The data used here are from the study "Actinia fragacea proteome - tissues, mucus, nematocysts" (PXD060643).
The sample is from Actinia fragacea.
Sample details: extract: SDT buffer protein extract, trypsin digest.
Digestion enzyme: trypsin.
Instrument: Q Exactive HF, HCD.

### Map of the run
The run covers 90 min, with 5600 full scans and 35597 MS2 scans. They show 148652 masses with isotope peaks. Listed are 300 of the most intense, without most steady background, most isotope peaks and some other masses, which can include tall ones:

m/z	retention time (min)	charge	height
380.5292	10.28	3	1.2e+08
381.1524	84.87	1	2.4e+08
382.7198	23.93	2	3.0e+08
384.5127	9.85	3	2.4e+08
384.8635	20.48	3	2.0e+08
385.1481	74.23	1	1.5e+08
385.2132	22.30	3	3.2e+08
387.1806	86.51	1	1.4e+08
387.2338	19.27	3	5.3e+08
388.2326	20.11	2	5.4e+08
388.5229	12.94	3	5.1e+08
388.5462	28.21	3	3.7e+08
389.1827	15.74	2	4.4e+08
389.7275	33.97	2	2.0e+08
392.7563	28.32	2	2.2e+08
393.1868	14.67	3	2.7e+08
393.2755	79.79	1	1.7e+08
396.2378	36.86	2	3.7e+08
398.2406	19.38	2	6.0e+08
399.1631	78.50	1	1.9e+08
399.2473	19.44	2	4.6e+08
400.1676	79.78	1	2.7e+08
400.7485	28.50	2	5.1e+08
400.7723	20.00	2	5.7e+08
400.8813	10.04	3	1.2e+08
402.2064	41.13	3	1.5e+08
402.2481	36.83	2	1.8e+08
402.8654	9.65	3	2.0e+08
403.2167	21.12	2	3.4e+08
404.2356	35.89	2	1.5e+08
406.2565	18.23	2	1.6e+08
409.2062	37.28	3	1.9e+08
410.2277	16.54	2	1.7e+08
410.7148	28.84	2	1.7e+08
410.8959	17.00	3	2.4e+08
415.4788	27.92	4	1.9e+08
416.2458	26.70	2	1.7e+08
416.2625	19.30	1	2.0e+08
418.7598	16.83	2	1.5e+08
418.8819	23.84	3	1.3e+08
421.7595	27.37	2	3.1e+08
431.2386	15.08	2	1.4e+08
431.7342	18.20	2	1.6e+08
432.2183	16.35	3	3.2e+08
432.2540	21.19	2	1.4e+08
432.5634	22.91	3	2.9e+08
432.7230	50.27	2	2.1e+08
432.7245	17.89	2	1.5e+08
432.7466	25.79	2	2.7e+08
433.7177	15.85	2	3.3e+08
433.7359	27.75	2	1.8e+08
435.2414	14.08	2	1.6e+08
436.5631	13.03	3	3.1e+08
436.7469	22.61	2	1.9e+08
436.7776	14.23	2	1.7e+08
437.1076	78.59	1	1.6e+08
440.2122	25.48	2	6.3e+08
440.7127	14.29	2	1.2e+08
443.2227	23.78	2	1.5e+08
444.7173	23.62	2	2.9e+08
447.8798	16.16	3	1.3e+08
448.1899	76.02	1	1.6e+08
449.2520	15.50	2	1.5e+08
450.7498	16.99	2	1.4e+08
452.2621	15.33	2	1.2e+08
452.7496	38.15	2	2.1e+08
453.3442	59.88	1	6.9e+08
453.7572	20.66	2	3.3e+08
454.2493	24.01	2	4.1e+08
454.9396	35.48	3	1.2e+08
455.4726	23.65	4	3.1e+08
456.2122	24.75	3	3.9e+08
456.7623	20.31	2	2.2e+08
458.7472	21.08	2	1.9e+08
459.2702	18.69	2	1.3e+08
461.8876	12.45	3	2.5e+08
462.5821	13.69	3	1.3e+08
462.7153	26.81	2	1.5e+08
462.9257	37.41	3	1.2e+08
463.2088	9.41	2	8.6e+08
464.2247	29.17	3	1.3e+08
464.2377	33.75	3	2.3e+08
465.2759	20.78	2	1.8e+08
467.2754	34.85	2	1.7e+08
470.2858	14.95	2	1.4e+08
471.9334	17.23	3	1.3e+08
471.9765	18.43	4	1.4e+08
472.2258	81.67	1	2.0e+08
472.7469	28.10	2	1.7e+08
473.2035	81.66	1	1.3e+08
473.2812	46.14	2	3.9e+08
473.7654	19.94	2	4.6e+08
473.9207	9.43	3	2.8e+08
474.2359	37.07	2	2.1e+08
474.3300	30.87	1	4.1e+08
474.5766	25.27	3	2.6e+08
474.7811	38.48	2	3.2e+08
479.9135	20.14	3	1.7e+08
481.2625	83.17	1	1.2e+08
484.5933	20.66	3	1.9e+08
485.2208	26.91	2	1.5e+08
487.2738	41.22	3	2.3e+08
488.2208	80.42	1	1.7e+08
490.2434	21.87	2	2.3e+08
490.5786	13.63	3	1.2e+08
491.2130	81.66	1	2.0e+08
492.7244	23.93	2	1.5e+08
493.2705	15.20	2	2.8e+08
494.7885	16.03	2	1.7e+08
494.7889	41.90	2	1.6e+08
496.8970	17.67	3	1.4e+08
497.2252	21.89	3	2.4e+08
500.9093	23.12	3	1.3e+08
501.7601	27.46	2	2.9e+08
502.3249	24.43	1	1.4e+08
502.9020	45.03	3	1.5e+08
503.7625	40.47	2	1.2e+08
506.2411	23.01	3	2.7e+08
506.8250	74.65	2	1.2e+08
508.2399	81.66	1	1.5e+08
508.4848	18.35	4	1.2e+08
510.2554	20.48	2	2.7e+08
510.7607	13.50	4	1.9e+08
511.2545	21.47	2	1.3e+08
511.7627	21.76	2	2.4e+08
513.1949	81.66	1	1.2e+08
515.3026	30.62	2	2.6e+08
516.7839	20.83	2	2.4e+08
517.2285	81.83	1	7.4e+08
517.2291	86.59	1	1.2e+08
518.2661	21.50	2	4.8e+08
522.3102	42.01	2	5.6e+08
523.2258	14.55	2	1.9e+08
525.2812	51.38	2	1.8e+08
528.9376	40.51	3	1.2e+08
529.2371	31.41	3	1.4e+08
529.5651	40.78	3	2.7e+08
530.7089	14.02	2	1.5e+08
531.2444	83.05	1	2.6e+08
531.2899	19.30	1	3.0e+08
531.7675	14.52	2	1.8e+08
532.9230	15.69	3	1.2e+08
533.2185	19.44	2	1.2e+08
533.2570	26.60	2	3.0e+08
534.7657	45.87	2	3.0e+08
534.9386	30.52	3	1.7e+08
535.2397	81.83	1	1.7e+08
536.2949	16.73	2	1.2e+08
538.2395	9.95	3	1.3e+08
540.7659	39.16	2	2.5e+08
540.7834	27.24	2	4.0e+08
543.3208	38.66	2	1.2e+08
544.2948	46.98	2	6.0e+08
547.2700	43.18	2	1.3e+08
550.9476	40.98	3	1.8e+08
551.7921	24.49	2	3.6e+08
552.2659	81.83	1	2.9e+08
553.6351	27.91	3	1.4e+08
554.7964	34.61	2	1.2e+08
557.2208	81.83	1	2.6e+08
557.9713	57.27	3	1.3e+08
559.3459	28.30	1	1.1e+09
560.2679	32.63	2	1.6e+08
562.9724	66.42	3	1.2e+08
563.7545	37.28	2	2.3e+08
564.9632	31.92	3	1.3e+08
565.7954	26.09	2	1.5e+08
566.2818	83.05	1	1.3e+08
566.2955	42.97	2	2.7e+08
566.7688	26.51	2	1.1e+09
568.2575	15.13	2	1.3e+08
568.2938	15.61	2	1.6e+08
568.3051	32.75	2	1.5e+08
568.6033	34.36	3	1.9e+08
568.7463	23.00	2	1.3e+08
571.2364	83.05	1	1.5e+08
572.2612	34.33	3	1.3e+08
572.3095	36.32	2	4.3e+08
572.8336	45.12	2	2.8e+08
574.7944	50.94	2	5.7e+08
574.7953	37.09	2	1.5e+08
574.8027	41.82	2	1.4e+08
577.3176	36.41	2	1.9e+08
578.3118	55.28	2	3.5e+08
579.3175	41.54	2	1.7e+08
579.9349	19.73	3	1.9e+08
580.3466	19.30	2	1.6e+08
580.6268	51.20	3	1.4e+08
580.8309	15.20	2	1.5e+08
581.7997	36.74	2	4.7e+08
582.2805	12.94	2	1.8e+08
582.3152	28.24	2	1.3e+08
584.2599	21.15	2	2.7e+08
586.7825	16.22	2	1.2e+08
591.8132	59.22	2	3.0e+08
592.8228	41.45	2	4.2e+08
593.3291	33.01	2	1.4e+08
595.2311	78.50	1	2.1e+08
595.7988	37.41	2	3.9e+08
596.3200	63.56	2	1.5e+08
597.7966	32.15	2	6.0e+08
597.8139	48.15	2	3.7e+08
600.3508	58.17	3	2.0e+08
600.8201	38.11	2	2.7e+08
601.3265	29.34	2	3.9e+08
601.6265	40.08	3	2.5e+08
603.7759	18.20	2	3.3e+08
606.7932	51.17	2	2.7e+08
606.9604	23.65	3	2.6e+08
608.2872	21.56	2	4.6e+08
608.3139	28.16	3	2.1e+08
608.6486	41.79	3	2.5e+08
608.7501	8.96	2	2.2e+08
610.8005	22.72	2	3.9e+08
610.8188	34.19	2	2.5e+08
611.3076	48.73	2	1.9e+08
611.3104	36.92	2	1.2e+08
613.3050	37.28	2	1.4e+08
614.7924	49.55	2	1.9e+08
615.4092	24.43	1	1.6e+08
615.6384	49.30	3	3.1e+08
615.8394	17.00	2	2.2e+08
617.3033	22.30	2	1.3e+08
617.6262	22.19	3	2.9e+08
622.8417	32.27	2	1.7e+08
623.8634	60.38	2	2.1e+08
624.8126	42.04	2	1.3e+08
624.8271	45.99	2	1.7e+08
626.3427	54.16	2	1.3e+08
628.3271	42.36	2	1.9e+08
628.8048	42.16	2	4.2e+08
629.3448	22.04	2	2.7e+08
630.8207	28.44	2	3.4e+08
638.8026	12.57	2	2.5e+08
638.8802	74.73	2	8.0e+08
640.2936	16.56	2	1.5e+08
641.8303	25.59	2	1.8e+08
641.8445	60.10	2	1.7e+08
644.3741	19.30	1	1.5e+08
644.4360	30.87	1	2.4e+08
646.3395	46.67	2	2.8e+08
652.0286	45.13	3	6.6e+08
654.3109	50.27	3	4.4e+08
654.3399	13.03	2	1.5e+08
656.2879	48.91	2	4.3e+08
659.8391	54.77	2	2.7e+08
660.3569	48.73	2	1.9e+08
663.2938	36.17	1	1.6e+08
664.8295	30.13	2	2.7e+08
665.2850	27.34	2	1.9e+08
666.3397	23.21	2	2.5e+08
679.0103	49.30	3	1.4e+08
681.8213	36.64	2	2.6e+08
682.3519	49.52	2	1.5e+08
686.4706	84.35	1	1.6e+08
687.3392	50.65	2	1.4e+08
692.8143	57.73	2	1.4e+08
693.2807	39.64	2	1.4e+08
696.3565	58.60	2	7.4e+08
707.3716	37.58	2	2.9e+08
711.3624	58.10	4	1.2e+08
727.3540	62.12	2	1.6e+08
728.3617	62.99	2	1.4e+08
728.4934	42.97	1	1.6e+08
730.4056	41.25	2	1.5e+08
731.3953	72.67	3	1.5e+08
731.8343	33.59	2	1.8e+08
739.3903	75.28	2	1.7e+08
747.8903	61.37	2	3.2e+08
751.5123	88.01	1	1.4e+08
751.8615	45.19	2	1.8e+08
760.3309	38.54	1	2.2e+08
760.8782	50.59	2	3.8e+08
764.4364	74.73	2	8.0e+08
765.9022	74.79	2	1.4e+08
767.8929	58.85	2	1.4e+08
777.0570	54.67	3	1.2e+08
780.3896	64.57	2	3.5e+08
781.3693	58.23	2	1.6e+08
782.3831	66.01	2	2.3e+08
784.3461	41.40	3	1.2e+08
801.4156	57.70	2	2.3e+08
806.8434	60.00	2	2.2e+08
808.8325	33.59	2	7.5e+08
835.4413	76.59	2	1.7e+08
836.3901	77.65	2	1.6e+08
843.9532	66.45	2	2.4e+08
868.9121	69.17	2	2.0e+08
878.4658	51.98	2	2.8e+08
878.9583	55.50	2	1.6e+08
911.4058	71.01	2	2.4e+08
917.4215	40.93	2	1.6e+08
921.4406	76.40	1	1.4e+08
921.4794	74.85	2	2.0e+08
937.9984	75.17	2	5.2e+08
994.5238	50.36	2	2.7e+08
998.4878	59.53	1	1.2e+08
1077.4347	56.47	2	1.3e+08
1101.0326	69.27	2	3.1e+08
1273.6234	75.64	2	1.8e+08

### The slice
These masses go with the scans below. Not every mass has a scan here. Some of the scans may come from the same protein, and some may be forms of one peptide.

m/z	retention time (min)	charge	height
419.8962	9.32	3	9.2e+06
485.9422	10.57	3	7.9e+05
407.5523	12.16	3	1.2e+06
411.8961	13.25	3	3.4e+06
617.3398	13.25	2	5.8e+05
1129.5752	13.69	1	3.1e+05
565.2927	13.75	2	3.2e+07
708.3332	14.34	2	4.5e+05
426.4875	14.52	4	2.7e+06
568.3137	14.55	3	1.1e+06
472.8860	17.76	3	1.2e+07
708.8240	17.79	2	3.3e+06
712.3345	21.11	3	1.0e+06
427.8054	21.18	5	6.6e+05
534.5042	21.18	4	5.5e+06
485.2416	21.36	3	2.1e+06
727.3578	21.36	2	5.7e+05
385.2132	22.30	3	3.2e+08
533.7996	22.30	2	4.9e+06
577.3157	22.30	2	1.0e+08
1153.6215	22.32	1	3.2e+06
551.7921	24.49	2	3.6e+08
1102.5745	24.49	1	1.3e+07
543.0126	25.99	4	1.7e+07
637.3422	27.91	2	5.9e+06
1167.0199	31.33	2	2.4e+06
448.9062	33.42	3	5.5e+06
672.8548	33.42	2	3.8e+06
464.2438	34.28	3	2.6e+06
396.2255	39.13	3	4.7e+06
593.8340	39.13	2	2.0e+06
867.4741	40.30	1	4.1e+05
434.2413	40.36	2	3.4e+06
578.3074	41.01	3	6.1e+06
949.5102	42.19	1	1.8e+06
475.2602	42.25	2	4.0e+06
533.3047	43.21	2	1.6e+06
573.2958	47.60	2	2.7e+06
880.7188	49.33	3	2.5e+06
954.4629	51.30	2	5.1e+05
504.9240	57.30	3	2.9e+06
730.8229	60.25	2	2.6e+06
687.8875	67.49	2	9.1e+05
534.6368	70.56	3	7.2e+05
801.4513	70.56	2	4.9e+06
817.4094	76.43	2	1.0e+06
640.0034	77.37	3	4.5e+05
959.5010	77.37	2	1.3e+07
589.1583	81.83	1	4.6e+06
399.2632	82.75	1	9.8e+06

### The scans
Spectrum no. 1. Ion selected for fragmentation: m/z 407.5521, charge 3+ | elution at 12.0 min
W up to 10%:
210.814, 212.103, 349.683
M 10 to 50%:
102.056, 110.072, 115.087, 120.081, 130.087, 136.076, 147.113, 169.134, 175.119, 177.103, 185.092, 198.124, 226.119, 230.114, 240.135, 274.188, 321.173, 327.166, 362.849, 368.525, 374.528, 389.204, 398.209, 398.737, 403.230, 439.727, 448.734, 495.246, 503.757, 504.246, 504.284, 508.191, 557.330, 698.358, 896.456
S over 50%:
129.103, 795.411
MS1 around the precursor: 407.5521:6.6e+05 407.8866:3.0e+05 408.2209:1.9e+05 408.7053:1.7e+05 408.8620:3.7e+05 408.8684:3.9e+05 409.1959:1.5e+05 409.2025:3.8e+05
Possible identities:
1) VPQTPGHTEVR (very high)
Fragment assignments: 102.056 imm E, 110.072 imm H, 169.134 a2, 175.119 y1, 198.124 int PQ-CO, 212.103 int QT-H2O, 226.119 int PQ, 230.114 int QT, 274.188 y2, 321.173 y5(2+), 327.166 int PQT, 349.683 y6(2+), 374.528 y10(3+), 389.204 y7-H2O(2+), 398.209 y7(2+), 403.230 y3, 439.727 y8-H2O(2+), 448.734 y8(2+), 503.757 y9-H2O(2+), 504.246 y9-NH3(2+), 698.358 y6, 795.411 y7, 896.456 y8

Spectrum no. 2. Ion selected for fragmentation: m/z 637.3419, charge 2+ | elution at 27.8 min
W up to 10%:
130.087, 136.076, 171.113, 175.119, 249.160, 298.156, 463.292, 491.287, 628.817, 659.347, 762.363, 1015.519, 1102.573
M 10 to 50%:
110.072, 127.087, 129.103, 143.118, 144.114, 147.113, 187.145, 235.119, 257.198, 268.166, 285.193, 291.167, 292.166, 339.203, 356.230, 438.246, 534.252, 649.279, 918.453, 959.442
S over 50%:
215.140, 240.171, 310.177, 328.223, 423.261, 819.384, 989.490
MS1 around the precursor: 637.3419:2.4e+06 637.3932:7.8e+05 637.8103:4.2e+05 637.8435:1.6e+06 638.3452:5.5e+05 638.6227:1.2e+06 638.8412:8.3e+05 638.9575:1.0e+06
Possible identities:
1) (+43.01)-KIAVGIDNESGK (high)
Fragment assignments: 129.103 y1-H2O, 130.087 y1-NH3, 143.118 int AV-CO, 144.114 a1, 147.113 y1, 171.113 int AV, 257.198 a2, 268.166 b2-NH3, 285.193 b2, 291.167 y3, 339.203 b3-NH3, 356.230 b3, 534.252 y5, 649.279 y6, 762.363 y7, 819.384 y8, 918.453 y9, 989.490 y10, 1102.573 y11

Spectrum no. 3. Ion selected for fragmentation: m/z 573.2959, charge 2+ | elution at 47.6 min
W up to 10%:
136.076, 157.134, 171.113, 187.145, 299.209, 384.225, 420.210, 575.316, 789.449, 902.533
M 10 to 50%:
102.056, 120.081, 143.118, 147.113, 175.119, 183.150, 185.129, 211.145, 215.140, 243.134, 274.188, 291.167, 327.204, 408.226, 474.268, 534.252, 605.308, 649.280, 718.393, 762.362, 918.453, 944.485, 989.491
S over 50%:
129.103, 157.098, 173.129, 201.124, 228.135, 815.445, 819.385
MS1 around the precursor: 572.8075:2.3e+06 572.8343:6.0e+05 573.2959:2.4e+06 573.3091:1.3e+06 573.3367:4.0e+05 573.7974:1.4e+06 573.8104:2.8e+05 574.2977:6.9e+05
Against scan 2, this peptide measures about 128.09 Da lighter. The peaks in common include scan 2's y1, y3, y5, y6, y7, y8, y9 and y10. Moved by the same mass: that scan's b2 to 157.098 (b1 here), b3 to 228.135 (b2 here).
Possible identities:
1) (+43.01)-IAVGIDNESGK (high)
Fragment assignments: 102.056 imm E, 129.103 a1, 143.118 int AV-CO, 147.113 y1, 157.098 b1, 171.113 int AV, 228.135 b2, 291.167 y3, 299.209 a3, 327.204 b3, 384.225 b4, 420.210 y4, 534.252 y5, 649.280 y6, 762.362 y7, 819.385 y8, 918.453 y9, 989.491 y10

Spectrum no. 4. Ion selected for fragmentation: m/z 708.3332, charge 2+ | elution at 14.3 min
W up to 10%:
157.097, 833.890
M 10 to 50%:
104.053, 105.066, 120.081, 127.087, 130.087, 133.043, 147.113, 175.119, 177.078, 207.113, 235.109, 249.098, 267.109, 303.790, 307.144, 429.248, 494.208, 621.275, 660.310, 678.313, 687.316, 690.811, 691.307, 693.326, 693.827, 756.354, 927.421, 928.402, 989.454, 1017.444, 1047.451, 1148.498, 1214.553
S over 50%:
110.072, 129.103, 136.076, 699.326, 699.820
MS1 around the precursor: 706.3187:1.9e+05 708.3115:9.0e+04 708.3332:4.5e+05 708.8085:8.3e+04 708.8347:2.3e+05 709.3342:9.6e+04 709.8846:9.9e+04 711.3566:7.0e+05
Possible identities:
1) SPFRGDNGWHSR (high)
Fragment assignments: 110.072 imm H, 120.081 imm F, 157.097 a2, 175.119 y1, 621.275 b11(2+), 660.310 b6, 687.316 int PFRGDN, 699.326 prec-H2O(2+), 699.820 prec-NH3(2+), 756.354 y6, 928.402 y8, 1214.553 y10-NH3

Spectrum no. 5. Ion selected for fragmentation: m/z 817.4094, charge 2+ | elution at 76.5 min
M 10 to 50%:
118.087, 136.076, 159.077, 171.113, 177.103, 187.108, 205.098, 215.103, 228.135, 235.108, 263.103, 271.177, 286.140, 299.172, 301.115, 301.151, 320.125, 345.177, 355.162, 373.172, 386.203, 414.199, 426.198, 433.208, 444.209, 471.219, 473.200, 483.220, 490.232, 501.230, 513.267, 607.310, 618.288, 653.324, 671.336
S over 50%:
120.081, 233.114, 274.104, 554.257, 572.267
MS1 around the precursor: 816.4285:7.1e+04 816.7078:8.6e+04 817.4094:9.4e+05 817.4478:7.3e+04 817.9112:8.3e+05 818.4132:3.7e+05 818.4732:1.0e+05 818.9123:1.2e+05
Possible identities:
1) SADVAGAVIDGAGLGFDV (very high)
Fragment assignments: 118.087 y1, 120.081 imm F, 159.077 b2, 171.113 int VA, 177.103 int GF-CO, 205.098 int GF, 215.103 y2-H2O, 228.135 int VAG, 233.114 y2, 235.108 int FD-CO, 263.103 int FD, 274.104 b3, 286.140 int ADV, 299.172 int VAGA, 301.115 int DGAG, 320.125 int GFD, 345.177 a4, 355.162 b4-H2O, 373.172 b4, 426.198 b5-H2O, 433.208 int LGFD, 444.209 b5, 483.220 b6-H2O, 501.230 b6, 554.257 b7-H2O, 572.267 b7, 607.310 y6, 653.324 b8-H2O, 671.336 b8

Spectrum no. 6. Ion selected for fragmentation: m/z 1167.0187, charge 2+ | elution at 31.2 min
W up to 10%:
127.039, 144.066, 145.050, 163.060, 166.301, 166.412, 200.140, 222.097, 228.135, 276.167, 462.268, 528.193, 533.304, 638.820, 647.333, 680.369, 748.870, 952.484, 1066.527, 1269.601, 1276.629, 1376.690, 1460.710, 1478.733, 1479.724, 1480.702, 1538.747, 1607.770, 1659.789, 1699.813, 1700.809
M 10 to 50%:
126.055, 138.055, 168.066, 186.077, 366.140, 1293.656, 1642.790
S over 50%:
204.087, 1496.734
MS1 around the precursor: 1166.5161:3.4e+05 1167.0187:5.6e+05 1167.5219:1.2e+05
Possible identities: not identified

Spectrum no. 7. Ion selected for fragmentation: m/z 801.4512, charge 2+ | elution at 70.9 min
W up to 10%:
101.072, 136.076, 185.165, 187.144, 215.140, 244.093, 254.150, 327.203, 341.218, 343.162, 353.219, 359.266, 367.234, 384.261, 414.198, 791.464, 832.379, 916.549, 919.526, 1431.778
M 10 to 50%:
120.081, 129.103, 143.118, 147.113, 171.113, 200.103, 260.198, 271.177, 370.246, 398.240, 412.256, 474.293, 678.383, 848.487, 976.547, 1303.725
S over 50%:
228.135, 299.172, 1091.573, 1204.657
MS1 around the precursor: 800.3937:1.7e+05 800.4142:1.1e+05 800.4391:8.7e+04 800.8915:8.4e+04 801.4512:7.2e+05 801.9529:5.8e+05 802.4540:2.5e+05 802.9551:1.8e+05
Possible identities:
1) VAGAVIDGAGLGFDVLK (very high)
Fragment assignments: 120.081 imm F, 129.103 y1-H2O, 143.118 a2, 147.113 y1, 171.113 b2, 200.103 int AGA, 228.135 b3, 244.093 int DGA, 260.198 y2, 271.177 a4, 299.172 b4, 341.218 int GAVI, 359.266 y3, 370.246 a5, 398.240 b5, 474.293 y4, 678.383 y6, 791.464 y7, 848.487 y8, 919.526 y9, 976.547 y10, 1091.573 y11, 1204.657 y12, 1303.725 y13, 1431.778 y15

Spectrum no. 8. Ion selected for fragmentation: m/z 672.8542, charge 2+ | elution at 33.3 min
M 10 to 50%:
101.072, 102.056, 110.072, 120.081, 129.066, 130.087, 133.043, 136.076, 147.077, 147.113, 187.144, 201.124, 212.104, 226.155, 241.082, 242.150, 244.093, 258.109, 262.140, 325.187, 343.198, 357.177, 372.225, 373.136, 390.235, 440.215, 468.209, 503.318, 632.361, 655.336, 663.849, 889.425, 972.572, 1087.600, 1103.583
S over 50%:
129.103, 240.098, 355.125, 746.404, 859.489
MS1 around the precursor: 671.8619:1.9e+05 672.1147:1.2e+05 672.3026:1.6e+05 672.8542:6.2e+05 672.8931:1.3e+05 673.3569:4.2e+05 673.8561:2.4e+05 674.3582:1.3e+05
Possible identities:
1) EQDLINEIKDK (very high)
Fragment assignments: 101.072 imm Q, 102.056 a1, 129.103 y1-H2O, 130.087 y1-NH3, 147.113 y1, 240.098 b2-H2O, 241.082 b2-NH3, 244.093 int QD, 258.109 b2, 262.140 y2, 355.125 b3-H2O, 357.177 int QDL, 372.225 y3-H2O, 373.136 b3, 390.235 y3, 468.209 b4-H2O, 503.318 y4, 632.361 y5, 663.849 prec-H2O(2+), 746.404 y6, 859.489 y7, 972.572 y8, 1087.600 y9

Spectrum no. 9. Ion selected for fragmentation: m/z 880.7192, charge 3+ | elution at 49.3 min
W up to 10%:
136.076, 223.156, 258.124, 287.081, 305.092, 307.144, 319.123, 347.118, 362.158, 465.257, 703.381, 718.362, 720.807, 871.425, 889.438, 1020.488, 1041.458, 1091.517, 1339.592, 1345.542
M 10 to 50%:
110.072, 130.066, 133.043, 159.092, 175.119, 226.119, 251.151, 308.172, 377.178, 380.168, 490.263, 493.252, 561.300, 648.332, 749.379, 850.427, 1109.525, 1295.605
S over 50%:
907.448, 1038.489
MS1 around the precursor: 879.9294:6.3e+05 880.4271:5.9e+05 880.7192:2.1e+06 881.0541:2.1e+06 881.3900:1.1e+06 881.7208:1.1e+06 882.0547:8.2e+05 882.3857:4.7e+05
Possible identities:
1) NQHIPQYC(+57.02)GSC(+57.02)WAMGTTSALSDR (very high)
Fragment assignments: 110.072 imm H, 133.043 imm C(cam), 136.076 imm Y, 159.092 imm W, 175.119 y1, 223.156 int HI-CO, 226.119 int PQ, 251.151 int HI, 258.124 int WA, 287.081 int C(+57.02)GS-H2O, 305.092 int C(+57.02)GS, 319.123 int C(+57.02)W-CO, 347.118 int C(+57.02)W, 362.158 b3-H2O, 377.178 y3, 380.168 b3, 465.257 a4, 490.263 y4, 493.252 b4, 561.300 y5, 648.332 y6, 718.362 b6, 749.379 y7, 850.427 y8, 889.438 y9-H2O, 907.448 y9, 1038.489 y10, 1041.458 b8, 1091.517 y11-H2O, 1109.525 y11, 1295.605 y12, 1345.542 b11

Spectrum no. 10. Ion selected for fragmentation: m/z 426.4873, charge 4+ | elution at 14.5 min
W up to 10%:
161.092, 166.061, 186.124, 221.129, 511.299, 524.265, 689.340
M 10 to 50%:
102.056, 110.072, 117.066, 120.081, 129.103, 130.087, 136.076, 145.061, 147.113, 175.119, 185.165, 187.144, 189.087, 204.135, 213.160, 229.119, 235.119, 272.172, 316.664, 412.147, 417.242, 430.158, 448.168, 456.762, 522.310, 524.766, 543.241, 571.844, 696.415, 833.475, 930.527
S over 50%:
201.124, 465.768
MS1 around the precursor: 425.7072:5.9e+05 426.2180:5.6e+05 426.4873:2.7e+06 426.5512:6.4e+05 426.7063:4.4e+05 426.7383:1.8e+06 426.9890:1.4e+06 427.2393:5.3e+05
Possible identities:
1) SGTSDIVLPHK(+57.02)VAHGK (high)
Fragment assignments: 110.072 imm H, 117.066 a2, 129.103 y1-H2O, 130.087 y1-NH3, 145.061 b2, 147.113 y1, 161.092 int TS-CO, 185.165 int IV-CO, 186.124 y2-H2O, 189.087 int TS, 201.124 int DI-CO, 204.135 y2, 213.160 int IV, 229.119 int DI, 235.119 int PH, 417.242 y7(2+), 430.158 b5-H2O, 448.168 b5, 465.768 y8(2+), 511.299 y5, 522.310 y9(2+), 543.241 b6-H2O, 571.844 y10(2+), 696.415 y6, 833.475 y7, 930.527 y8

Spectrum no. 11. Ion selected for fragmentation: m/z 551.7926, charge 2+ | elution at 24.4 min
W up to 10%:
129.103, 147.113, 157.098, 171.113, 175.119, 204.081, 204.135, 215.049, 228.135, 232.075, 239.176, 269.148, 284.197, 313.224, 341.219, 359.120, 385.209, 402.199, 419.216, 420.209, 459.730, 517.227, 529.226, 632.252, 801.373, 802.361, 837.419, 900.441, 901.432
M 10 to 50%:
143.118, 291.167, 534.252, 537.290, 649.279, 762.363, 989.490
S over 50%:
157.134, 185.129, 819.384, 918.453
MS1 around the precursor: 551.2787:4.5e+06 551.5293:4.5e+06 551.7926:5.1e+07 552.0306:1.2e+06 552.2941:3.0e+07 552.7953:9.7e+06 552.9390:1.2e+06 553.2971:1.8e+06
Against scan 3, this peptide measures about 43.01 Da lighter. Shared peaks include scan 3's y3, y4, y5, y6, y7, y8, y9 and y10. Shifted by that mass: scan 3's b2 to 185.129, b3 to 284.197, b4 to 341.219.
Possible identities:
1) IAVGIDNESGK (very high)
Fragment assignments: 129.103 y1-H2O, 143.118 int AV-CO, 147.113 y1, 157.098 int VG, 157.134 a2, 171.113 int AV, 185.129 b2, 204.135 y2, 228.135 int AVG, 284.197 b3, 291.167 y3, 313.224 a4, 341.219 b4, 359.120 int DNE, 385.209 int VGID, 402.199 y4-H2O, 420.209 y4, 459.730 y9(2+), 517.227 y5-NH3, 534.252 y5, 632.252 y6-NH3, 649.279 y6, 762.363 y7, 801.373 y8-H2O, 802.361 y8-NH3, 819.384 y8, 900.441 y9-H2O, 901.432 y9-NH3, 918.453 y9, 989.490 y10

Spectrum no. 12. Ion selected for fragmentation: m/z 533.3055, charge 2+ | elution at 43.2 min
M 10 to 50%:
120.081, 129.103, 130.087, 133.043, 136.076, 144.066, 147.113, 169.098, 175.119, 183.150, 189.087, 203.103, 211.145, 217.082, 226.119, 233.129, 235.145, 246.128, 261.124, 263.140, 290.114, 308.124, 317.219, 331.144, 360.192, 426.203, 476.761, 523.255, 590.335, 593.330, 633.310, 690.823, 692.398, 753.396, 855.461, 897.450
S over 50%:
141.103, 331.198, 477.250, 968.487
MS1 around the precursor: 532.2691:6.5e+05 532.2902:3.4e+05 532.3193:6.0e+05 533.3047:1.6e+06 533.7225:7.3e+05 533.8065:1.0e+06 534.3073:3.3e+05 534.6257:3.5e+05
Possible identities:
1) LPYVYVPSK (very high)
Fragment assignments: 129.103 y1-H2O, 130.087 y1-NH3, 136.076 imm Y, 147.113 y1, 183.150 a2, 211.145 b2, 331.198 y3, 360.192 int PYV, 426.203 int YVY, 476.761 y8(2+), 523.255 int PYVY, 593.330 y5, 692.398 y6, 855.461 y7

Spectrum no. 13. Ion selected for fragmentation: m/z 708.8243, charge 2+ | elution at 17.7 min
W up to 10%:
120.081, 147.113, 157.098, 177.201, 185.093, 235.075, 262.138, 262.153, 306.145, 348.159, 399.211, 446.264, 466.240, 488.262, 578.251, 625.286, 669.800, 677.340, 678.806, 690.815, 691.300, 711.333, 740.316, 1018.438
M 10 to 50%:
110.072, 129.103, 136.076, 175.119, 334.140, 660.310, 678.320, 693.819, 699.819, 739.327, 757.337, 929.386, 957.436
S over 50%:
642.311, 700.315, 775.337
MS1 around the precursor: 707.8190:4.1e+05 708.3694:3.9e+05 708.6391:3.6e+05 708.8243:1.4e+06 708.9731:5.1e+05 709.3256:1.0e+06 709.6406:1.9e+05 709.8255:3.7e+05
Relative to scan 4, the neutral mass is about 0.98 Da heavier. The peaks in common include scan 4's b6 and y1. Shifted by that mass: scan 4's y6 to 757.337, y8 to 929.386.
Possible identities:
1) SPFRGDN(+0.98)GWHSR (very high)
Fragment assignments: 110.072 imm H, 120.081 imm F, 157.098 a2, 175.119 y1, 185.093 b2, 262.153 y2, 399.211 y3, 488.262 b4, 578.251 b10(2+), 625.286 y5-NH3, 642.311 y5, 660.310 b6, 699.819 prec-H2O(2+), 700.315 prec-NH3(2+), 739.327 y6-H2O, 740.316 y6-NH3, 757.337 y6, 775.337 b7, 929.386 y8, 1018.438 b9

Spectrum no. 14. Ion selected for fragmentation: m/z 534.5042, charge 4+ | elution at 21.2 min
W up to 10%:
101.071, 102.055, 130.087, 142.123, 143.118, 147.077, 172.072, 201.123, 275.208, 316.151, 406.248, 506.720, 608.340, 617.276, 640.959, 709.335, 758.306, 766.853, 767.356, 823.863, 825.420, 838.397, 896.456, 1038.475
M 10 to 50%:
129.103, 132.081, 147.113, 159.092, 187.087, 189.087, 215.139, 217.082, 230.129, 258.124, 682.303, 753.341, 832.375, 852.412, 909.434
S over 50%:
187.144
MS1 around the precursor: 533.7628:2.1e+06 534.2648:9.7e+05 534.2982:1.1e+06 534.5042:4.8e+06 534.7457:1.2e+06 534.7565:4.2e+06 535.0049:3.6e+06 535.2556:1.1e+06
Possible identities:
1) TIAWMDKNHEASTEDMKK (very high)
Fragment assignments: 102.055 imm E, 129.103 y1-H2O, 130.087 y1-NH3, 147.113 y1, 159.092 imm W, 187.144 a2, 189.087 int ST, 215.139 b2, 230.129 int AW-CO, 258.124 int AW, 275.208 y2, 406.248 y3, 617.276 y15(3+), 640.959 y16(3+), 709.335 y12(2+), 766.853 y13(2+), 767.356 y13(2+) M+1, 823.863 y14-NH3(2+), 832.375 y14(2+), 838.397 y7, 909.434 y8, 1038.475 y9

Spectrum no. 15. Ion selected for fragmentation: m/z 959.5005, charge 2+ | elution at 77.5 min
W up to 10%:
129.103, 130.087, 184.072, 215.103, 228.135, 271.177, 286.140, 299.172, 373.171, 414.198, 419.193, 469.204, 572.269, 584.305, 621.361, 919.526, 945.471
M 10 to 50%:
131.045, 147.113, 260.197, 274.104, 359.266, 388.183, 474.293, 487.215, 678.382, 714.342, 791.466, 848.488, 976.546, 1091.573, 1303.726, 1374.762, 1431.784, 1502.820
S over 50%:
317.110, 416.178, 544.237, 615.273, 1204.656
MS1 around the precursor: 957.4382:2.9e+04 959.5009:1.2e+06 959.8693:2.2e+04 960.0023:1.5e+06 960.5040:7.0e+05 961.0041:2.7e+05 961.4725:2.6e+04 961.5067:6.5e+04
Relative to scan 7, the neutral mass is about 316.10 Da heavier. Recurring here: scan 7's y7, y8, y9, y10, y11, y12, y13 and y15. Shifted by that mass: that scan's b2 to 487.215 (b5 here), b3 to 544.237 (b6 here), b4 to 615.273 (b7 here), b5 to 714.342 (b8 here).
Possible identities:
1) (+43.01)-SADVAGAVIDGAGLGFDVLK (high)
Fragment assignments: 129.103 y1-H2O, 130.087 y1-NH3, 131.045 b1, 147.113 y1, 184.072 b2-H2O, 215.103 int DV, 228.135 int VAG, 260.197 y2, 286.140 int ADV, 299.172 int VAGA, 317.110 b3, 359.266 y3, 388.183 a4, 416.178 b4, 419.193 int GFDV, 469.204 b5-H2O, 474.293 y4, 487.215 b5, 544.237 b6, 615.273 b7, 621.361 y5, 678.382 y6, 714.342 b8, 791.466 y7, 848.488 y8, 919.526 y9, 976.546 y10, 1091.573 y11, 1204.656 y12, 1303.726 y13, 1374.762 y14, 1431.784 y15, 1502.820 y16

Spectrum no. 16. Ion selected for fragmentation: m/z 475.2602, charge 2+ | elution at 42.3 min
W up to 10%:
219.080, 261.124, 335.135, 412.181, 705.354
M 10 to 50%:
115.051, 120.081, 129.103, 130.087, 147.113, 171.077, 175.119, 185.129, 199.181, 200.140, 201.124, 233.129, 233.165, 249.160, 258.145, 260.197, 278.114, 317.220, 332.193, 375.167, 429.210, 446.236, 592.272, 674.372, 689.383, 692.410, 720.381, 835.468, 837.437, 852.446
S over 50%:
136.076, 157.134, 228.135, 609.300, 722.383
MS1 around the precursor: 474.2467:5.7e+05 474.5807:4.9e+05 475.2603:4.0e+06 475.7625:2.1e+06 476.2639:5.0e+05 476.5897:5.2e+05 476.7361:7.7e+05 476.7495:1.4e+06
Possible identities:
1) (+43.01)-ALLYNGQK (high)
Fragment assignments: 115.051 b1, 129.103 y1-H2O, 130.087 y1-NH3, 136.076 imm Y, 147.113 y1, 200.140 a2, 228.135 b2, 258.145 y2-NH3, 278.114 int YN, 332.193 y3, 335.135 int YNG, 429.210 y4-NH3, 446.236 y4, 592.272 y5-NH3, 609.300 y5, 705.354 y6-NH3, 722.383 y6, 835.468 y7

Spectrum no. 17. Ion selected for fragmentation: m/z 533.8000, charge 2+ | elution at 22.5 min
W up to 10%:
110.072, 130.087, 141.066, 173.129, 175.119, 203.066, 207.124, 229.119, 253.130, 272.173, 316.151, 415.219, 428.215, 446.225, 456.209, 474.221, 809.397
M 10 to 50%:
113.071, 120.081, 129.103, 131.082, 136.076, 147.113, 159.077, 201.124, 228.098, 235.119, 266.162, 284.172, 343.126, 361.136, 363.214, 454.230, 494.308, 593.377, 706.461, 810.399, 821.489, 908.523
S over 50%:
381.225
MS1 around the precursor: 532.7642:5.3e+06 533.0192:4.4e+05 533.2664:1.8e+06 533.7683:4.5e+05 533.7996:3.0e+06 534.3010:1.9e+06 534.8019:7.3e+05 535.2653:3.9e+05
Possible identities:
1) GTSDIVLPHK (very high)
Fragment assignments: 110.072 imm H, 129.103 y1-H2O, 130.087 y1-NH3, 131.082 a2, 141.066 b2-H2O, 147.113 y1, 159.077 b2, 201.124 int DI-CO, 203.066 int SD, 207.124 int PH-CO, 228.098 b3-H2O, 229.119 int DI, 235.119 int PH, 266.162 y2-H2O, 284.172 y2, 316.151 int SDI, 343.126 b4-H2O, 361.136 b4, 363.214 y3-H2O, 381.225 y3, 415.219 int SDIV, 446.225 a5, 456.209 b5-H2O, 474.221 b5, 494.308 y4, 593.377 y5, 706.461 y6, 821.489 y7, 908.523 y8

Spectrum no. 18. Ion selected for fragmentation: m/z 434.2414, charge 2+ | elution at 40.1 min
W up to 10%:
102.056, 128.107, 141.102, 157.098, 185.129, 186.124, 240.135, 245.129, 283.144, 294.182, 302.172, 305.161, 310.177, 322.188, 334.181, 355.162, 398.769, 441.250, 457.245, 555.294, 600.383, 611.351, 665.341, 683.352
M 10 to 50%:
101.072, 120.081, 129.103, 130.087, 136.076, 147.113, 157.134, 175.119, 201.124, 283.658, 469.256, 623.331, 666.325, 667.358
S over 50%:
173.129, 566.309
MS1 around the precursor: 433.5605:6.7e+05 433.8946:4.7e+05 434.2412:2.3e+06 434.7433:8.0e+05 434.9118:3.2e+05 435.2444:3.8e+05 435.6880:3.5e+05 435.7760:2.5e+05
Possible identities:
1) TVTPFFR (very high)
Fragment assignments: 120.081 imm F, 173.129 a2, 175.119 y1, 201.124 b2, 245.129 int PF, 283.658 y4(2+), 302.172 b3, 305.161 y2-NH3, 322.188 y2, 334.181 y5(2+), 469.256 y3, 566.309 y4, 667.358 y5

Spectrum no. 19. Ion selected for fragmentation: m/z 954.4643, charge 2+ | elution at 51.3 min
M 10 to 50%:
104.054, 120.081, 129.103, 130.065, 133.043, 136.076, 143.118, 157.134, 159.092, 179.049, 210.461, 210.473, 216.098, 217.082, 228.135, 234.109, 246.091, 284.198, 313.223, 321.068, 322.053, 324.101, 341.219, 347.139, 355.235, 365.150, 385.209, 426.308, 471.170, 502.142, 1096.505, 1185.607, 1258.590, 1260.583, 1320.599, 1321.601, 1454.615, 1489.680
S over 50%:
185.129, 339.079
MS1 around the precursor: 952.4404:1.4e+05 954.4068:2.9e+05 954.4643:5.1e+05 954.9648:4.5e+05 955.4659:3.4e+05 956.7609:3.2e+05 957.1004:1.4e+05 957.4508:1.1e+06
Relative to scan 11, the neutral mass is about 805.34 Da heavier. Recurring here: scan 11's b2, b3 and b4. Moved by the same mass: that scan's y3 to 1096.505 (y10 here), y6 to 1454.615 (y13 here).
Possible identities:
1) IAVGIDNESGKTWTAMNT (high)
Fragment assignments: 104.054 imm M, 157.134 a2, 159.092 imm W, 185.129 b2, 216.098 y2-H2O, 217.082 y2-NH3, 228.135 int AVG, 234.109 y2, 246.091 int MN, 284.198 b3, 313.223 a4, 341.219 b4, 347.139 y3-H2O, 365.150 y3, 385.209 int VGID, 1096.505 y10, 1185.607 b12, 1454.615 y13

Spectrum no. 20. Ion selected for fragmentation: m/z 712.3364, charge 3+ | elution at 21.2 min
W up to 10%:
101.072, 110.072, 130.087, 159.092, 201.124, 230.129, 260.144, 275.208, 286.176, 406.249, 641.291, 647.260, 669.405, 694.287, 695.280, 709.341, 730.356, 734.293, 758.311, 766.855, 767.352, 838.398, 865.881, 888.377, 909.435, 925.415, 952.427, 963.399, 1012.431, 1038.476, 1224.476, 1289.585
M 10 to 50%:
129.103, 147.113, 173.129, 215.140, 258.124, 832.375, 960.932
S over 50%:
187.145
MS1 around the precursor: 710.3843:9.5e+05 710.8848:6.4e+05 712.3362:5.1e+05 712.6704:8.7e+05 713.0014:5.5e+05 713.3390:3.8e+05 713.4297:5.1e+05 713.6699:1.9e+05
The same neutral mass as scan 14, in a different charge state and at about the same time. Shared peaks include that scan's y2, y3, y7, y8, y9, y12(2+), y13(2+) and y14(2+).
Possible identities:
1) TIAWMDKNHEASTEDMKK (very high)
Fragment assignments: 110.072 imm H, 129.103 y1-H2O, 130.087 y1-NH3, 147.113 y1, 159.092 imm W, 187.145 a2, 215.140 b2, 230.129 int AW-CO, 258.124 int AW, 260.144 int MK, 275.208 y2, 286.176 b3, 406.249 y3, 709.341 y12(2+), 766.855 y13(2+), 767.352 y13(2+) M+1, 832.375 y14(2+), 838.398 y7, 909.435 y8, 925.415 y15(2+), 952.427 y16-NH3(2+), 960.932 y16(2+), 1038.476 y9, 1289.585 y11

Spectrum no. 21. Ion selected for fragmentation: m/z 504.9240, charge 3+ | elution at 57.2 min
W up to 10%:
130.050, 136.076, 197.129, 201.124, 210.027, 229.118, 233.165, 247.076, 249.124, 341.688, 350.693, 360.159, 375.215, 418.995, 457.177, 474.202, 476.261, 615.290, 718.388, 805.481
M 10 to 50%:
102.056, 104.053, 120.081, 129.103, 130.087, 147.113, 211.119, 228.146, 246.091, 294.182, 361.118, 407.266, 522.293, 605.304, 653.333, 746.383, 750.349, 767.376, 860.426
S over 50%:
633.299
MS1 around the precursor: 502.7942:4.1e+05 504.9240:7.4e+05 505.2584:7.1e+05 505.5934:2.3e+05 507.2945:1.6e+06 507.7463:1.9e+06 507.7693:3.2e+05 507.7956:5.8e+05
Possible identities:
1) ARFEELNMDLFK (very high)
Fragment assignments: 102.056 imm E, 104.053 imm M, 120.081 imm F, 129.103 y1-H2O, 130.087 y1-NH3, 147.113 y1, 201.124 int DL-CO, 211.119 b2-NH3, 228.146 b2, 229.118 int DL, 246.091 int NM, 247.076 int MD, 294.182 y2, 360.159 int MDL, 361.118 int NMD, 375.215 b3, 407.266 y3, 474.202 int LNMD, 522.293 y4, 605.304 a5, 615.290 b5-H2O, 633.299 b5, 653.333 y5, 718.388 a6, 746.383 b6, 750.349 y6-NH3, 767.376 y6, 860.426 b7

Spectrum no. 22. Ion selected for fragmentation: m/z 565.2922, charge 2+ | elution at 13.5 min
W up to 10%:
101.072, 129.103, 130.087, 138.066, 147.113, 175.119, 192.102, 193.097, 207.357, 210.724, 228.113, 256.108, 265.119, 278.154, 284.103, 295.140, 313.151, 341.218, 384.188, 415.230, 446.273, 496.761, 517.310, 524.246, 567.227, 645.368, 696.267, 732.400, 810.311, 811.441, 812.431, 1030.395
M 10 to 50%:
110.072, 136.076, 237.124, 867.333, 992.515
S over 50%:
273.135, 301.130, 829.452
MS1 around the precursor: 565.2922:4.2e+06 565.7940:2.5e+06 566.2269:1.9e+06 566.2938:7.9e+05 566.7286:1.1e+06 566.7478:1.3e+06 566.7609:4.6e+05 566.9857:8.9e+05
Possible identities:
1) HYPSQASALR (very high)
Fragment assignments: 101.072 imm Q, 110.072 imm H, 136.076 imm Y, 175.119 y1, 273.135 a2, 295.140 int PSQ-H2O, 301.130 b2, 313.151 int PSQ, 384.188 int PSQA, 415.230 y8(2+), 446.273 y4, 496.761 y9(2+), 517.310 y5, 645.368 y6, 732.400 y7, 811.441 y8-H2O, 812.431 y8-NH3, 829.452 y8, 992.515 y9

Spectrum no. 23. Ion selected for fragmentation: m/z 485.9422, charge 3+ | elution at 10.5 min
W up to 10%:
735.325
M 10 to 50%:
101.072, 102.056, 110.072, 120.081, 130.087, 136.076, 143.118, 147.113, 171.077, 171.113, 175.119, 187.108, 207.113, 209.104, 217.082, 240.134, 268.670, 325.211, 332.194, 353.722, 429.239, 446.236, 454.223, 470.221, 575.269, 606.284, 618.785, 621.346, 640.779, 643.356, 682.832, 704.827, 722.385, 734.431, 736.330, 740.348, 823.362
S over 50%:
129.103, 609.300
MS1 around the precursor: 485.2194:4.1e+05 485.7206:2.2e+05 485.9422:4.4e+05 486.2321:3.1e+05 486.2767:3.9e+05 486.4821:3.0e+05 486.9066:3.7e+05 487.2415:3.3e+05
Possible identities:
1) VAHGK(+57.02)ALLYNGQK (low)
2) VAH(+57.02)GKALLYNGQK (very low)
Too few site-determining ions to place the modification firmly.
Fragment assignments (top candidate): 101.072 imm Q, 110.072 imm H, 129.103 y1-H2O, 130.087 y1-NH3, 136.076 imm Y, 143.118 a2, 147.113 y1, 171.113 b2, 332.194 y3, 429.239 y11(3+), 446.236 y4, 609.300 y5, 621.346 b6, 643.356 y11(2+), 722.385 y6, 734.431 b7

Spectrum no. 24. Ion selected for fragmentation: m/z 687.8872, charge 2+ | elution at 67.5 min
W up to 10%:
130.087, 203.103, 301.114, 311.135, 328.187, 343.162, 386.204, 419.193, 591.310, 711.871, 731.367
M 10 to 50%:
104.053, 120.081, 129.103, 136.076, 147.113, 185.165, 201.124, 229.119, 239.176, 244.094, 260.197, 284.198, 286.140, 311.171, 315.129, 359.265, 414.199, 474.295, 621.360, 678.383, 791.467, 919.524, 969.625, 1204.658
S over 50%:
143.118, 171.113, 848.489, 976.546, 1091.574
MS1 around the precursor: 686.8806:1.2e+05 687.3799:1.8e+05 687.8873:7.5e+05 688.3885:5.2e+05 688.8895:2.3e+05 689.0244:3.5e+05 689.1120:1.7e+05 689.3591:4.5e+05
Against scan 7, the neutral mass is about 227.13 Da lighter. The peaks in common include scan 7's y4, y6, y7, y8, y9, y10, y11 and y12. Moved by the same mass: scan 7's b5 to 171.113 (b2 here).
Possible identities:
1) AVIDGAGLGFDVLK (very high)
Fragment assignments: 120.081 imm F, 129.103 y1-H2O, 130.087 y1-NH3, 143.118 a2, 147.113 y1, 171.113 b2, 201.124 int ID-CO, 229.119 int ID, 244.094 int DGA, 260.197 y2, 284.198 b3, 286.140 int IDG, 301.114 int DGAG, 328.187 int VID, 359.265 y3, 419.193 int GFDV, 474.295 y4, 621.360 y5, 678.383 y6, 791.467 y7, 848.489 y8, 919.524 y9, 976.546 y10, 1091.574 y11, 1204.658 y12

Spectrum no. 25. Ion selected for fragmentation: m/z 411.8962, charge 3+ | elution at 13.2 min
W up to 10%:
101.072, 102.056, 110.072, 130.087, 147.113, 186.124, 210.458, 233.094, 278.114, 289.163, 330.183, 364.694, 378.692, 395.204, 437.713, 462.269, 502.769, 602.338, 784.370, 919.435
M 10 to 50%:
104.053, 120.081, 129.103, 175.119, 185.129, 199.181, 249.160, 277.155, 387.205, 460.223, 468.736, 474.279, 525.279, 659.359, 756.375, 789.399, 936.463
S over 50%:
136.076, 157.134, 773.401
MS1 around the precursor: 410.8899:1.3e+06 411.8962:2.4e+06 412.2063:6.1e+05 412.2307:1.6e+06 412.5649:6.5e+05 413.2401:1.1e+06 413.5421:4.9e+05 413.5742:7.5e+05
Possible identities:
1) ALLYNGQK(+57.02)NR (high)
Fragment assignments: 101.072 imm Q, 136.076 imm Y, 157.134 a2, 175.119 y1, 185.129 b2, 249.160 int LY-CO, 277.155 int LY, 278.114 int YN, 289.163 y2, 330.183 y5(2+), 378.692 y6-NH3(2+), 387.205 y6(2+), 460.223 y7-NH3(2+), 468.736 y7(2+), 474.279 y3, 525.279 y8(2+), 602.338 y4, 659.359 y5, 756.375 y6-NH3, 773.401 y6, 919.435 y7-NH3, 936.463 y7

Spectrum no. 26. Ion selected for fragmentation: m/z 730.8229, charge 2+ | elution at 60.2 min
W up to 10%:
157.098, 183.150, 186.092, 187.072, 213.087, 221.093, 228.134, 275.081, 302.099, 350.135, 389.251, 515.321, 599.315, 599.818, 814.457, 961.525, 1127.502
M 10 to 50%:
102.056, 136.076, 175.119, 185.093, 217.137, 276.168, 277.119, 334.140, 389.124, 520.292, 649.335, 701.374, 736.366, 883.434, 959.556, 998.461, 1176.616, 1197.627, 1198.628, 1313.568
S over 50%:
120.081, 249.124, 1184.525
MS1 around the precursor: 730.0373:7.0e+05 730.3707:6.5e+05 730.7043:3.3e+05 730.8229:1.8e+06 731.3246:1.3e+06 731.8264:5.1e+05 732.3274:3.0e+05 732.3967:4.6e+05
Possible identities:
1) FEGEDFSEMLTR (very high)
Fragment assignments: 102.056 imm E, 120.081 imm F, 175.119 y1, 187.072 int EG, 249.124 a2, 276.168 y2, 277.119 b2, 302.099 int GED, 334.140 b3, 350.135 int DFS, 389.251 y3, 520.292 y4, 649.335 y5, 736.366 y6, 883.434 y7, 998.461 y8, 1127.502 y9, 1184.525 y10, 1313.568 y11

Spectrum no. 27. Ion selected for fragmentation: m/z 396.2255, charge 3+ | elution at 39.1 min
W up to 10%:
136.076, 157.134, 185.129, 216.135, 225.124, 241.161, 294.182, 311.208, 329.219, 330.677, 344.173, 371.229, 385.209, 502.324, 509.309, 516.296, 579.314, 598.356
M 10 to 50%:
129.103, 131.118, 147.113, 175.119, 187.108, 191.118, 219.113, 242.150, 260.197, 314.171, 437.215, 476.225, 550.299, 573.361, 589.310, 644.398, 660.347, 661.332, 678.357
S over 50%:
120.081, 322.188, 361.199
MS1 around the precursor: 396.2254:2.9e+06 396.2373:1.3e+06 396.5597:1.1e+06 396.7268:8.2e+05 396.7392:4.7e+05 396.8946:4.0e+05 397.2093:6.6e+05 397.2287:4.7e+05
Possible identities:
1) SKLPTALDWR (very high)
Fragment assignments: 175.119 y1, 216.135 b2, 311.208 b3-H2O, 329.219 b3, 330.677 y5(2+), 344.173 y2-NH3, 361.199 y2, 476.225 y3, 509.309 b5-H2O, 589.310 y4, 598.356 b6, 660.347 y5

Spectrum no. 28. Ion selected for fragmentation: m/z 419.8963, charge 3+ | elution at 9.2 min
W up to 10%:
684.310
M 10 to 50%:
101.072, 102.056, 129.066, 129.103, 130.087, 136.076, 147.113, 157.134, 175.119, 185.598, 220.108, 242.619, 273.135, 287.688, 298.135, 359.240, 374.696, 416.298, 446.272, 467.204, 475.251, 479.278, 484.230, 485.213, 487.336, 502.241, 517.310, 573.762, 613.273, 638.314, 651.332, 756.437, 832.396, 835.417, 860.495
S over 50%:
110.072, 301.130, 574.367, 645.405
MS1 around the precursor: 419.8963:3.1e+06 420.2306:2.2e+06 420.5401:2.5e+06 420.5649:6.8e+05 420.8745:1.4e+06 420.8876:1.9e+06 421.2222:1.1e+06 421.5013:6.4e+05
Compared with scan 22, the neutral mass is about 128.10 Da heavier. Recurring here: that scan's b2. Moved by the same mass, divided by the ion's charge: scan 22's y4 to 574.367 (y5 here), y5 to 645.405 (y6 here), y7 to 860.495 (y8 here), y8(2+) to 479.278 (y9(2+) here).
Possible identities:
1) HYPSQASALRK (very high)
Fragment assignments: 101.072 imm Q, 110.072 imm H, 129.103 y1-H2O, 130.087 y1-NH3, 136.076 imm Y, 147.113 y1, 273.135 a2, 287.688 y5(2+), 298.135 b5-H2O(2+), 301.130 b2, 416.298 y3, 467.204 b4-H2O, 479.278 y9(2+), 485.213 b4, 487.336 y4, 574.367 y5, 613.273 b5, 645.405 y6, 684.310 b6, 756.437 y7-NH3, 860.495 y8

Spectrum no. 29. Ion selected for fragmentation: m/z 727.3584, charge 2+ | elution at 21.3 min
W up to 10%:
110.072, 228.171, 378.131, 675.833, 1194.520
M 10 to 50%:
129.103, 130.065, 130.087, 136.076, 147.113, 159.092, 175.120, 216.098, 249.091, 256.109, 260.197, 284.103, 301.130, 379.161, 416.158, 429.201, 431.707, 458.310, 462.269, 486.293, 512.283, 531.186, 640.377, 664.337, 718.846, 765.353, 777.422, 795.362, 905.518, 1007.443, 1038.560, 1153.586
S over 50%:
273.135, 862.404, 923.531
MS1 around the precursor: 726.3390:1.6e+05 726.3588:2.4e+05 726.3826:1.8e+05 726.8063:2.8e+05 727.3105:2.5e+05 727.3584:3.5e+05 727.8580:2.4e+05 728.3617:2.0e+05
Possible identities:
1) NWDDPSVKHDLK (very high)
Fragment assignments: 110.072 imm H, 129.103 y1-H2O, 130.087 y1-NH3, 147.113 y1, 159.092 imm W, 228.171 int VK, 260.197 y2, 273.135 a2, 284.103 b2-NH3, 301.130 b2, 416.158 b3, 462.269 y8(2+), 512.283 y4, 531.186 b4, 640.377 y5, 718.846 prec-NH3(2+), 905.518 y8-H2O, 923.531 y8, 1038.560 y9, 1153.586 y10, 1194.520 b10

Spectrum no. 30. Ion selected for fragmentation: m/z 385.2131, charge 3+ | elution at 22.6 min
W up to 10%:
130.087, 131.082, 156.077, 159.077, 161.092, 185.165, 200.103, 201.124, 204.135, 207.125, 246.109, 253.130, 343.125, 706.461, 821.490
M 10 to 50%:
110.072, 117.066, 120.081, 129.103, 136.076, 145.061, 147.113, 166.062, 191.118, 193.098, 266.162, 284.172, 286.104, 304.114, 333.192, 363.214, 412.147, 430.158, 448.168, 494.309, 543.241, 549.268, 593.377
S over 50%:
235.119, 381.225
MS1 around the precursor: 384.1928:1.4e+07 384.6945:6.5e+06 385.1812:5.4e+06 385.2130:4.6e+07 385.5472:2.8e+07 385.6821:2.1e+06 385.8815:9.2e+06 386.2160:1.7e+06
Compared with scan 17, this peptide measures about 87.03 Da heavier. The two peak together, so the shorter may have broken off the longer in the ion source. The peaks in common include that scan's y1, y2, y3, y4, y5, y6 and y7. Shifted by that mass: that scan's b2 to 246.109 (b3 here), b4 to 448.168 (b5 here).
Possible identities:
1) SGTSDIVLPHK (very high)
Fragment assignments: 110.072 imm H, 117.066 a2, 129.103 y1-H2O, 130.087 y1-NH3, 131.082 int GT-CO, 145.061 b2, 147.113 y1, 159.077 int GT, 191.118 y3(2+), 207.125 int PH-CO, 235.119 int PH, 246.109 b3, 266.162 y2-H2O, 284.172 y2, 286.104 int TSD-H2O, 304.114 int TSD, 363.214 y3-H2O, 381.225 y3, 430.158 b5-H2O, 448.168 b5, 494.309 y4, 543.241 b6-H2O, 593.377 y5, 706.461 y6, 821.490 y7

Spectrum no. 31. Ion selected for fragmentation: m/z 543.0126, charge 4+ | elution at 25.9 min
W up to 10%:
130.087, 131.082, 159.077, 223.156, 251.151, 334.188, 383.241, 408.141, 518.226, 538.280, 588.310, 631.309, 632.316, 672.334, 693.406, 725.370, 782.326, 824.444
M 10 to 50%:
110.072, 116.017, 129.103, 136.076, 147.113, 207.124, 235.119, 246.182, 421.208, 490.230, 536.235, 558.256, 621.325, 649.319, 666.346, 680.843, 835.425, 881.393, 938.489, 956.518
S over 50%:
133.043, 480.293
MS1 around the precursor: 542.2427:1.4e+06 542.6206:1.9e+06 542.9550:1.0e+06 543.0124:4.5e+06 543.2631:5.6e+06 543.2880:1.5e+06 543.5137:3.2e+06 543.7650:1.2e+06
Possible identities: unidentified

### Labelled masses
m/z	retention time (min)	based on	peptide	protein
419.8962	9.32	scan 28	HYPSQASALRK	Eukaryotic translation initiation factor 5A (A0A6P8HHL6)
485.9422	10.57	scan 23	VAHGK(+57.02)ALLYNGQK (only a guess)	DELTA-actitoxin-Afr1a (B9W5G6), if the peptide is right
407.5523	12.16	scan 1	VPQTPGHTEVR	Glutaminyl-peptide cyclotransferase (A0A6P8I0R3)
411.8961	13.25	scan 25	ALLYNGQK(+57.02)NR	DELTA-actitoxin-Afr1a (B9W5G6)
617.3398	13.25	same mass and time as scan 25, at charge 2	ALLYNGQK(+57.02)NR	DELTA-actitoxin-Afr1a (B9W5G6)
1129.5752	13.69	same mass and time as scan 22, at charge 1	HYPSQASALR	Eukaryotic translation initiation factor 5A (A0A6P8HHL6)
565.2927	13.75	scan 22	HYPSQASALR	Eukaryotic translation initiation factor 5A (A0A6P8HHL6)
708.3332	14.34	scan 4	SPFRGDNGWHSR	DELTA-actitoxin-Afr1a (B9W5G6)
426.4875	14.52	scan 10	SGTSDIVLPHK(+57.02)VAHGK	DELTA-actitoxin-Afr1a (B9W5G6)
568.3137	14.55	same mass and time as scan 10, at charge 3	SGTSDIVLPHK(+57.02)VAHGK	DELTA-actitoxin-Afr1a (B9W5G6)
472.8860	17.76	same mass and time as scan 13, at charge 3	SPFRGDN(+0.98)GWHSR	DELTA-actitoxin-Afr1a (B9W5G6)
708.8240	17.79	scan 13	SPFRGDN(+0.98)GWHSR	DELTA-actitoxin-Afr1a (B9W5G6)
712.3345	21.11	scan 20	TIAWMDKNHEASTEDMKK	Endoplasmic reticulum chaperone BIP (A0A6P8IAZ2)
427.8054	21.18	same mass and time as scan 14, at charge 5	TIAWMDKNHEASTEDMKK	Endoplasmic reticulum chaperone BIP (A0A6P8IAZ2)
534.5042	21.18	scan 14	TIAWMDKNHEASTEDMKK	Endoplasmic reticulum chaperone BIP (A0A6P8IAZ2)
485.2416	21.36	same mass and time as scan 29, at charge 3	NWDDPSVKHDLK	Endoplasmic reticulum chaperone BIP (A0A6P8IAZ2)
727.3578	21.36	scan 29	NWDDPSVKHDLK	Endoplasmic reticulum chaperone BIP (A0A6P8IAZ2)
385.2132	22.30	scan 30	SGTSDIVLPHK	DELTA-actitoxin-Afr1a (B9W5G6)
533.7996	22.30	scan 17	GTSDIVLPHK	DELTA-actitoxin-Afr1a (B9W5G6)
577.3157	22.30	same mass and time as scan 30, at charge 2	SGTSDIVLPHK	DELTA-actitoxin-Afr1a (B9W5G6)
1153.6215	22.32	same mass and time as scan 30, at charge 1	SGTSDIVLPHK	DELTA-actitoxin-Afr1a (B9W5G6)
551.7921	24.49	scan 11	IAVGIDNESGK	DELTA-actitoxin-Afr1a (B9W5G6)
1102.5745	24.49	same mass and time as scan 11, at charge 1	IAVGIDNESGK	DELTA-actitoxin-Afr1a (B9W5G6)
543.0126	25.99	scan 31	unassigned	-
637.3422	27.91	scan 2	(+43.01)-KIAVGIDNESGK	DELTA-actitoxin-Afr1a (B9W5G6)
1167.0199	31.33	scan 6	unassigned	-
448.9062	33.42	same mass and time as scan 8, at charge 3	EQDLINEIKDK	Eukaryotic translation initiation factor 5A (A0A6P8HHL6)
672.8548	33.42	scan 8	EQDLINEIKDK	Eukaryotic translation initiation factor 5A (A0A6P8HHL6)
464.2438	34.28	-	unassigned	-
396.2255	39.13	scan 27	SKLPTALDWR	cathepsin X (A0A6P8I3A7)
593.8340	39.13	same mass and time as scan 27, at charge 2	SKLPTALDWR	cathepsin X (A0A6P8I3A7)
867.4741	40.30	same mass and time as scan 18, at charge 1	TVTPFFR	Glutaminyl-peptide cyclotransferase (A0A6P8I0R3)
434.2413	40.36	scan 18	TVTPFFR	Glutaminyl-peptide cyclotransferase (A0A6P8I0R3)
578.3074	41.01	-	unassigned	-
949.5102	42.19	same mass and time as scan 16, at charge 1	(+43.01)-ALLYNGQK	DELTA-actitoxin-Afr1a (B9W5G6)
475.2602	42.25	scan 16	(+43.01)-ALLYNGQK	DELTA-actitoxin-Afr1a (B9W5G6)
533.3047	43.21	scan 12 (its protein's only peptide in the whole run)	LPYVYVPSK	H/ACA ribonucleoprotein complex subunit 2 (A0A6P8IIV6) (rests on one peptide)
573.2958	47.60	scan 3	(+43.01)-IAVGIDNESGK	DELTA-actitoxin-Afr1a (B9W5G6)
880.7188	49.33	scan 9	NQHIPQYC(+57.02)GSC(+57.02)WAMGTTSALSDR	cathepsin X (A0A6P8I3A7)
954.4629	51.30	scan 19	IAVGIDNESGKTWTAMNT	DELTA-actitoxin-Afr1a (B9W5G6)
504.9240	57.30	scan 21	ARFEELNMDLFK	Endoplasmic reticulum chaperone BIP (A0A6P8IAZ2)
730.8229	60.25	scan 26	FEGEDFSEMLTR	Endoplasmic reticulum chaperone BIP (A0A6P8IAZ2)
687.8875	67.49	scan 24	AVIDGAGLGFDVLK	DELTA-actitoxin-Afr1a (B9W5G6)
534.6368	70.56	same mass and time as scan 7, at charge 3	VAGAVIDGAGLGFDVLK	DELTA-actitoxin-Afr1a (B9W5G6)
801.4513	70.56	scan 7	VAGAVIDGAGLGFDVLK	DELTA-actitoxin-Afr1a (B9W5G6)
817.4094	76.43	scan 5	SADVAGAVIDGAGLGFDV	DELTA-actitoxin-Afr1a (B9W5G6)
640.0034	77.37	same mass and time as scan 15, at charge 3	(+43.01)-SADVAGAVIDGAGLGFDVLK	DELTA-actitoxin-Afr1a (B9W5G6)
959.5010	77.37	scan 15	(+43.01)-SADVAGAVIDGAGLGFDVLK	DELTA-actitoxin-Afr1a (B9W5G6)
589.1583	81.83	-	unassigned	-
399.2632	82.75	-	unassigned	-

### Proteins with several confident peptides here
- Scans 1 and 18: 2 peptides of Glutaminyl-peptide cyclotransferase (LOC116294918, A0A6P8I0R3, Actinia tenebrosa). These scans cover residues 67-77 and 161-167 of its 353 residues.
- Scans 2, 3, 4, 5, 7, 10, 11, 13, 15, 16, 17, 19, 24, 25 and 30: 13 peptides of DELTA-actitoxin-Afr1a (B9W5G6, Actinia fragacea). These scans cover residues 1-20, 32-50, 54-79 and 141-152 of its 179 residues. Scan 23 may belong here too.
- Scans 8, 22 and 28: 3 peptides of Eukaryotic translation initiation factor 5A (LOC116291404, A0A6P8HHL6, Actinia tenebrosa). These scans cover residues 15-25 and 115-125 of its 154 residues.
- Scans 9 and 27: 2 peptides of cathepsin X (LOC116298646, A0A6P8I3A7, Actinia tenebrosa). These scans cover residues 54-63 and 76-98 of its 298 residues.
- Scans 14, 20, 21, 26 and 29: 4 peptides of Endoplasmic reticulum chaperone BIP (LOC116298213, A0A6P8IAZ2, Actinia tenebrosa). These scans cover residues 110-121, 320-343 and 608-625 of its 669 residues.